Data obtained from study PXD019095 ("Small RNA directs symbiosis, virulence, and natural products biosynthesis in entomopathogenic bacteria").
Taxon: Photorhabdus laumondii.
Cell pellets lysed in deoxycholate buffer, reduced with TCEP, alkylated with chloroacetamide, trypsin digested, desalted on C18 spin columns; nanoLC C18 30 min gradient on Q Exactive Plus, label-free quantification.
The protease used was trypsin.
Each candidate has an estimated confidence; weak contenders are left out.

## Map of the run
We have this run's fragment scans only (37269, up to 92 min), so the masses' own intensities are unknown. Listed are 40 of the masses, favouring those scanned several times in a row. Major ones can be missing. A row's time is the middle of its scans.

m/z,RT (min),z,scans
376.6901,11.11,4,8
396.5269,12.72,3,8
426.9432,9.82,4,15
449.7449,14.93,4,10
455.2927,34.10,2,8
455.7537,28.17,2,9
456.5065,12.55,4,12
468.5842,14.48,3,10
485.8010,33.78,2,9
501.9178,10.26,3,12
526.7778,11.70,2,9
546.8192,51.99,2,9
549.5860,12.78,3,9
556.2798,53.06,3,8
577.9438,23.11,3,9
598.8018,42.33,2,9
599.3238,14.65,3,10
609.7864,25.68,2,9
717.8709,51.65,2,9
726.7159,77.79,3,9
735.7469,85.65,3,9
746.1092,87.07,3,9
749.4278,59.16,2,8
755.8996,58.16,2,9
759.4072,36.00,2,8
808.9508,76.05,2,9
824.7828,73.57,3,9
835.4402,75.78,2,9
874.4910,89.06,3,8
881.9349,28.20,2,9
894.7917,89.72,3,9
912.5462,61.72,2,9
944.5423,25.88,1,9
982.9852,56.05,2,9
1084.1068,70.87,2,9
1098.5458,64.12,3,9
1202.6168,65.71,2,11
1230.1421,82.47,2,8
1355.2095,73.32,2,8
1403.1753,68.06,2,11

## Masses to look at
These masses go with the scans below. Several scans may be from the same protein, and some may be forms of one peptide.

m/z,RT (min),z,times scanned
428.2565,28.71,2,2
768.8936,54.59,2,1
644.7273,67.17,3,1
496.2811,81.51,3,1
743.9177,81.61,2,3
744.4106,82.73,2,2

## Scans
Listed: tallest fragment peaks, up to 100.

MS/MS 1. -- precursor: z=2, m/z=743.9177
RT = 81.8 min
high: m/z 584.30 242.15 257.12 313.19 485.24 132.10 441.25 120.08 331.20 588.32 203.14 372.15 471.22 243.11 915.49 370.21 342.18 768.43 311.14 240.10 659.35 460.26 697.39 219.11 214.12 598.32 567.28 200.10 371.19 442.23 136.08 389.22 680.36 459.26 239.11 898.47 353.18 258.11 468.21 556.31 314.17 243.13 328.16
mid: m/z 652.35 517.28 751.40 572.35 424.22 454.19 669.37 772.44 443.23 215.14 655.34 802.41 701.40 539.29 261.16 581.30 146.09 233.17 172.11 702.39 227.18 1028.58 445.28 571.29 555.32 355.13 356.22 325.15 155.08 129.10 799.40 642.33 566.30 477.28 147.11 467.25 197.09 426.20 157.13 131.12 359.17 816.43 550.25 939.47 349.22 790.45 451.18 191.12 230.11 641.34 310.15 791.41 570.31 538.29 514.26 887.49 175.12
Ions assigned: 132.10 y1 +L, 203.14 y2 +A, 331.20 y3 +Q, 459.26 y4 +Q, 572.35 y5 +L, 790.45 y7 +AF, 214.12 b2 +VN, 342.18 b3 +Q, 471.22 b4 +E, 584.30 b5 +L, 697.39 b6 +I, 768.43 b7 +A, 915.49 b8 +F, 1028.58 b9 +L, 313.19 y3-H2O, 314.17 y3-NH3, 441.25 y4-H2O, 442.23 y4-NH3, 555.32 y5-NH3, 702.39 y6-NH3, 197.09 b2-NH3, 325.15 b3-NH3, 454.19 b4-NH3, 566.30 b5-H2O, 567.28 b5-NH3, 680.36 b6-NH3, 751.40 b7-NH3, 898.47 b8-NH3, 443.23 a4, 556.31 a5, 887.49 a8, 328.16 internal QQA, 353.18 internal QEL-H2O, 356.22 internal ELI, 370.21 internal LQQ, 371.19 internal QEL, 372.15 internal NQE, 389.22 internal FLQ, 445.28 internal LIAF, 460.26 internal AFLQ, 485.24 internal NQEL, 517.28 internal FLQQ, 120.08 imm. F
ID: VNQELIAFLQQAL (99%)
Source protein: Alpha/beta fold hydrolase (GPY51_15390, A0A6L9JR79)

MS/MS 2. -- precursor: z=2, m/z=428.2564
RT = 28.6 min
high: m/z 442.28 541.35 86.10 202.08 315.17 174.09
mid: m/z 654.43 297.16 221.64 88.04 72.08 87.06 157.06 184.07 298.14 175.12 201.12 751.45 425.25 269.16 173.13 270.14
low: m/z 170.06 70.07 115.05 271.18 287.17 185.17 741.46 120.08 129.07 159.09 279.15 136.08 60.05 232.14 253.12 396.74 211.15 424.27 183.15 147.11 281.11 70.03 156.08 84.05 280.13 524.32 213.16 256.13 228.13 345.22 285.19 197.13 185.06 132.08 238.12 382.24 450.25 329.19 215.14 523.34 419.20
Ions assigned: 175.12 y1 +R, 232.14 y2 +G, 345.22 y3 +L, 442.28 y4 +P, 221.64 y4^2+, 541.35 y5 +V, 271.18 y5^2+, 654.43 y6 +I, 741.46 y7 +S, 202.08 b2 +NS, 315.17 b3 +I, 424.27 y4-H2O, 425.25 y4-NH3, 524.32 y5-NH3, 184.07 b2-H2O, 185.06 b2-NH3, 297.16 b3-H2O, 298.14 b3-NH3, 87.06 a1, 174.09 a2, 287.17 a3, 173.13 internal SI-CO, 183.15 internal PL-CO, 185.17 internal IV-CO, 197.13 internal VP, 201.12 internal SI, 211.15 internal PL, 213.16 internal IV, 60.05 imm. S, 70.07 imm. P, 72.08 imm. V, 86.10 imm. L/I
ID: NSIVPLGR (99%)
Source protein: Alpha/beta fold hydrolase (GPY51_15390, A0A6L9JR79)

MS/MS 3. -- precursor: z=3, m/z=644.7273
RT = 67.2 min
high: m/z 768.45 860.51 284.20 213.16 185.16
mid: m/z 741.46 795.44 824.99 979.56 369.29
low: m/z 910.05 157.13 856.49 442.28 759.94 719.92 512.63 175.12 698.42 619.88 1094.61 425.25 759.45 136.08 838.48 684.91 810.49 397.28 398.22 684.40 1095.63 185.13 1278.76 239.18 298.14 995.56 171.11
Compared with scan 2, this peptide measures about 1076.66 Da heavier. Shared peaks include that scan's y1, y4 and y7.
Ions assigned: 175.12 y1 +R, 442.28 y4 +PLG, 741.46 y7 +SIV, 856.49 y8 +N[Deamidated], 619.88 y11^2+ +ILR, 684.40 y12^2+ +E, 719.92 y13^2+ +A, 768.45 y14^2+ +P, 824.99 y15^2+ +I, 860.51 y16^2+ +A, 910.05 y17^2+ +V, 213.16 b2 +LV, 284.20 b3 +A, 397.28 b4 +I, 425.25 y4-NH3, 838.48 y8-H2O, 995.56 y9-NH3, 759.45 y14-H2O^2+, 759.94 y14-NH3^2+, 185.16 a2, 369.29 a4, 157.13 internal AI-CO, 171.11 internal VA, 185.13 internal AI, 298.14 internal PAE, 684.91 y12^2+ iso1
ID: LVAIPAEILRN[Deamidated]SIVPLGR (98%)
Source protein: Alpha/beta fold hydrolase (GPY51_15390, A0A6L9JR79)

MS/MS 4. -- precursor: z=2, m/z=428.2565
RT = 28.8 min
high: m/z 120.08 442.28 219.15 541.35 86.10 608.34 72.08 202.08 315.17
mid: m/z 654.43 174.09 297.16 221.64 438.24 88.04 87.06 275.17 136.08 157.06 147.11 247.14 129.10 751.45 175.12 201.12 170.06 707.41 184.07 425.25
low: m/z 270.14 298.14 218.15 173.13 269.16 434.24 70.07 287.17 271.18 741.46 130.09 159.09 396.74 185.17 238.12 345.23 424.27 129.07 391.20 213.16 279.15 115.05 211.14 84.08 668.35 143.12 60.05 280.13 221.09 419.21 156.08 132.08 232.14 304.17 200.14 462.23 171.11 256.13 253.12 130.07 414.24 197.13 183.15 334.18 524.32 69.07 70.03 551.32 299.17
The same precursor as scan 2 and at about the same time. Recurring here: that scan's y2, y3, y4, y4^2+, y5, y5^2+, y6 and y7.
Ions assigned: 175.12 y1 +R, 232.14 y2 +G, 345.23 y3 +L, 442.28 y4 +P, 221.64 y4^2+, 541.35 y5 +V, 271.18 y5^2+, 654.43 y6 +I, 741.46 y7 +S, 202.08 b2 +NS, 315.17 b3 +I, 414.24 b4 +V, 424.27 y4-H2O, 425.25 y4-NH3, 524.32 y5-NH3, 184.07 b2-H2O, 297.16 b3-H2O, 87.06 a1, 174.09 a2, 287.17 a3, 143.12 internal LG-CO, 171.11 internal LG, 173.13 internal SI-CO, 183.15 internal PL-CO, 185.17 internal IV-CO, 197.13 internal VP, 201.12 internal SI, 211.14 internal PL, 213.16 internal IV, 60.05 imm. S, 70.07 imm. P, 72.08 imm. V, 86.10 imm. L/I
ID: NSIVPLGR (99%)
Source protein: Alpha/beta fold hydrolase (GPY51_15390, A0A6L9JR79)

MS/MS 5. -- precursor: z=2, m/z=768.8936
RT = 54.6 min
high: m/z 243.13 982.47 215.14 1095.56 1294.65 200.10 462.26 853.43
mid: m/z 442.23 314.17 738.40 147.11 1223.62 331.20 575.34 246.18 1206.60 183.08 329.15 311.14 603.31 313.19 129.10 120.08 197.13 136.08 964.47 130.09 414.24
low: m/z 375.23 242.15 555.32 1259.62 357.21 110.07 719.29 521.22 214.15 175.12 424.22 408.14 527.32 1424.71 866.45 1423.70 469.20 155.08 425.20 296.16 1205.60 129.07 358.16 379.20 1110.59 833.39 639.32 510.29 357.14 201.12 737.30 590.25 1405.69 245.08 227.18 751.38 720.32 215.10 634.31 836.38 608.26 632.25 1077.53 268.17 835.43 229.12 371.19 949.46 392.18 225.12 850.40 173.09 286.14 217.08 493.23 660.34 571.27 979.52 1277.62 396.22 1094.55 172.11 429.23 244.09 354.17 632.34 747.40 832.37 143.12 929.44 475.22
Ions assigned: 147.11 y1 +K, 246.18 y2 +V, 375.23 y3 +E, 462.26 y4 +S, 575.34 y5 +L, 738.40 y6 +Y, 853.43 y7 +D, 982.47 y8 +E, 1095.56 y9 +I, 1223.62 y10 +Q, 1294.65 y11 +A, 1423.70 y12 +E, 243.13 b2 +LE, 314.17 b3 +A, 442.23 b4 +Q, 555.32 b5 +I, 129.10 y1-H2O, 130.09 y1-NH3, 357.21 y3-H2O, 835.43 y7-H2O, 964.47 y8-H2O, 1205.60 y10-H2O, 1206.60 y10-NH3, 603.31 y10-H2O^2+, 1277.62 y11-NH3, 639.32 y11-NH3^2+, 1405.69 y12-H2O, 225.12 b2-H2O, 296.16 b3-H2O, 424.22 b4-H2O, 425.20 b4-NH3, 215.14 a2, 414.24 a4, 527.32 a5, 172.11 internal AQ-CO, 200.10 internal AQ, 201.12 internal LS, 214.15 internal QI-CO, 217.08 internal SE, 229.12 internal EV, 242.15 internal QI, 245.08 internal ED, 311.14 internal EAQ-H2O, 313.19 internal AQI, 329.15 internal EAQ, 358.16 internal IED, 371.19 internal QIE, 392.18 internal DYL, 408.14 internal EDY, 429.23 internal LSEV, 493.23 internal YLSE, 521.22 internal IEDY, 136.08 imm. Y, 1424.71 y12 iso1
ID: LEAQIEDYLSEVK (99%)
Source protein: DUF1902 domain-containing protein (GPY51_10785, A0A6L9JNM7)

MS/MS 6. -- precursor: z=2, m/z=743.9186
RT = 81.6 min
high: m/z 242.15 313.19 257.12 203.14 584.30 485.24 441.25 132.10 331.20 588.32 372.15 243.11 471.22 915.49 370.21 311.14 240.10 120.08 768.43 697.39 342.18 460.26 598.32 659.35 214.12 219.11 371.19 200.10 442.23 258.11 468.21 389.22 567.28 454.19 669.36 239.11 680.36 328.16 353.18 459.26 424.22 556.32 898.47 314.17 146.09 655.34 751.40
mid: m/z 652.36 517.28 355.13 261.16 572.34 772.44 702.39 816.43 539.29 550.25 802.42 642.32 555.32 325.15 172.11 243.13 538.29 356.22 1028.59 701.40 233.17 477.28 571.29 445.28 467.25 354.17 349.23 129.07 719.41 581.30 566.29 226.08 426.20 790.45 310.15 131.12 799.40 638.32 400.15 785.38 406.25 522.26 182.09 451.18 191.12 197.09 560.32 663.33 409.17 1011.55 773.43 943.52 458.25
The same precursor as scan 1 and at about the same time. Shared peaks include scan 1's b8, b9, y1, y2, y3, y4, y5 and y7.
Ions assigned: 132.10 y1 +L, 203.14 y2 +A, 331.20 y3 +Q, 459.26 y4 +Q, 572.34 y5 +L, 719.41 y6 +F, 790.45 y7 +A, 214.12 b2 +VN, 342.18 b3 +Q, 471.22 b4 +E, 584.30 b5 +L, 697.39 b6 +I, 768.43 b7 +A, 915.49 b8 +F, 1028.59 b9 +L, 313.19 y3-H2O, 314.17 y3-NH3, 441.25 y4-H2O, 442.23 y4-NH3, 555.32 y5-NH3, 702.39 y6-NH3, 773.43 y7-NH3, 197.09 b2-NH3, 325.15 b3-NH3, 454.19 b4-NH3, 566.29 b5-H2O, 567.28 b5-NH3, 680.36 b6-NH3, 751.40 b7-NH3, 898.47 b8-NH3, 1011.55 b9-NH3, 556.32 a5, 328.16 internal QQA, 353.18 internal QEL-H2O, 356.22 internal ELI, 370.21 internal LQQ, 371.19 internal QEL, 372.15 internal NQE, 389.22 internal FLQ, 445.28 internal LIAF, 460.26 internal AFLQ, 485.24 internal NQEL, 517.28 internal FLQQ, 120.08 imm. F
ID: VNQELIAFLQQAL (98%)
Source protein: Alpha/beta fold hydrolase (GPY51_15390, A0A6L9JR79)

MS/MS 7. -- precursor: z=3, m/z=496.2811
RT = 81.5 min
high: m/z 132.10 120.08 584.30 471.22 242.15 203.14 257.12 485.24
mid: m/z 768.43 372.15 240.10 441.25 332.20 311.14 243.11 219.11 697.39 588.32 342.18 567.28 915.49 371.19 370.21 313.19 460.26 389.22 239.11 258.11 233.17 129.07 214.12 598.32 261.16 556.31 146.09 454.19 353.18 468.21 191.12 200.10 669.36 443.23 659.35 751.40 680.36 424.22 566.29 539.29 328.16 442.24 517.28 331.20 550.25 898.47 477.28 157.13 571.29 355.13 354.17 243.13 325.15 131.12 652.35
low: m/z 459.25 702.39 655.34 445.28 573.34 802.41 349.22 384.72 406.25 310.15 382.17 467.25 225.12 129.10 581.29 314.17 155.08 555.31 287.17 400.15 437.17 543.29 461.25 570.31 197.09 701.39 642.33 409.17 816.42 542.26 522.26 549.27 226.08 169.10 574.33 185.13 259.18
The same neutral mass as scan 1, at another charge and at about the same time. Recurring here: scan 1's b5, b6, b7, b8, y1, y2, y3 and y4.
Ions assigned: 132.10 y1 +L, 203.14 y2 +A, 331.20 y3 +Q, 459.25 y4 +Q, 214.12 b2 +VN, 342.18 b3 +Q, 471.22 b4 +E, 584.30 b5 +L, 697.39 b6 +I, 768.43 b7 +A, 915.49 b8 +F, 185.13 y2-H2O, 313.19 y3-H2O, 441.25 y4-H2O, 555.31 y5-NH3, 702.39 y6-NH3, 197.09 b2-NH3, 325.15 b3-NH3, 454.19 b4-NH3, 566.29 b5-H2O, 567.28 b5-NH3, 680.36 b6-NH3, 751.40 b7-NH3, 898.47 b8-NH3, 443.23 a4, 556.31 a5, 191.12 internal AF-CO, 200.10 internal QA, 219.11 internal AF, 225.12 internal EL-H2O, 233.17 internal FL-CO, 240.10 internal QE-H2O, 242.15 internal LQ, 243.11 internal NQ, 243.13 internal EL, 257.12 internal QQ, 258.11 internal QE, 261.16 internal FL, 328.16 internal QQA, 332.20 internal IAF, 353.18 internal QEL-H2O, 370.21 internal LQQ, 371.19 internal QEL, 372.15 internal NQE, 389.22 internal FLQ, 445.28 internal LIAF, 460.26 internal AFLQ, 485.24 internal NQEL, 517.28 internal FLQQ, 120.08 imm. F, 461.25 internal AFLQ iso1
ID: VNQELIAFLQQAL (99%)
Source protein: Alpha/beta fold hydrolase (GPY51_15390, A0A6L9JR79)

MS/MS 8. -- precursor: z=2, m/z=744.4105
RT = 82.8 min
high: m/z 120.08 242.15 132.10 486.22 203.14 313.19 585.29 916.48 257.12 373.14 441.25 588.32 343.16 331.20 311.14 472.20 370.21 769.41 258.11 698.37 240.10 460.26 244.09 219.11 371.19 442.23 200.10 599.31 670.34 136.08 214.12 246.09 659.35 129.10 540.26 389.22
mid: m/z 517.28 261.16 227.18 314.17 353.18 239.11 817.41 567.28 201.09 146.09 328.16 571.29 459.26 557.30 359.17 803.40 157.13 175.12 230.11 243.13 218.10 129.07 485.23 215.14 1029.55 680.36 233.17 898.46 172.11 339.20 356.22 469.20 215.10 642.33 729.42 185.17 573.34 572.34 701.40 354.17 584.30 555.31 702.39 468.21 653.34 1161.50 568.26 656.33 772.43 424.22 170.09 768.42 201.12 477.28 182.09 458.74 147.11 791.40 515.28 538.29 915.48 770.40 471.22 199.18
Against scan 6, the neutral mass is about 0.98 Da heavier. Shared peaks include that scan's y1, y2, y3, y4 and y5. Moved by the same mass: scan 6's b2 to 215.10, b3 to 343.16, b4 to 472.20, b5 to 585.29, b6 to 698.37.
Ions assigned: 132.10 y1 +L, 203.14 y2 +A, 331.20 y3 +Q, 459.26 y4 +Q, 572.34 y5 +L, 215.10 b2 +VN[Deamidated], 343.16 b3 +Q, 472.20 b4 +E, 585.29 b5 +L, 698.37 b6 +I, 769.41 b7 +A, 916.48 b8 +F, 313.19 y3-H2O, 314.17 y3-NH3, 441.25 y4-H2O, 442.23 y4-NH3, 555.31 y5-NH3, 702.39 y6-NH3, 567.28 b5-H2O, 568.26 b5-NH3, 680.36 b6-H2O, 898.46 b8-H2O, 328.16 internal QQA, 353.18 internal QEL-H2O, 356.22 internal ELI, 370.21 internal LQQ, 371.19 internal QEL, 373.14 internal N[Deamidated]QE, 389.22 internal FLQ, 460.26 internal AFLQ, 486.22 internal N[Deamidated]QEL, 517.28 internal FLQQ, 120.08 imm. F
ID: VN[Deamidated]QELIAFLQQAL (85%) or VNQ[Deamidated]ELIAFLQQAL (10%)
Positional isomers that this scan does not fully resolve.
Source protein: Alpha/beta fold hydrolase (GPY51_15390, A0A6L9JR79)

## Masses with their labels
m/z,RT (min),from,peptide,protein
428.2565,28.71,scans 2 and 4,NSIVPLGR,Alpha/beta fold hydrolase (A0A6L9JR79)
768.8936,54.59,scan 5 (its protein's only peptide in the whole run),LEAQIEDYLSEVK,DUF1902 domain-containing protein (A0A6L9JNM7) (rests on one peptide)
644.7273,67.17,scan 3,LVAIPAEILRN[Deamidated]SIVPLGR,Alpha/beta fold hydrolase (A0A6L9JR79)
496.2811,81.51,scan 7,VNQELIAFLQQAL,Alpha/beta fold hydrolase (A0A6L9JR79)
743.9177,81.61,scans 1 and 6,VNQELIAFLQQAL,Alpha/beta fold hydrolase (A0A6L9JR79)
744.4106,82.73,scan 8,VN[Deamidated]QELIAFLQQAL (site uncertain),Alpha/beta fold hydrolase (A0A6L9JR79)

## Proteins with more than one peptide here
- Scans 1, 2, 3, 4, 6, 7 and 8: 3 peptides of Alpha/beta fold hydrolase (GPY51_15390, A0A6L9JR79). These scans cover residues 175-192 and 256-268 of its 268 residues.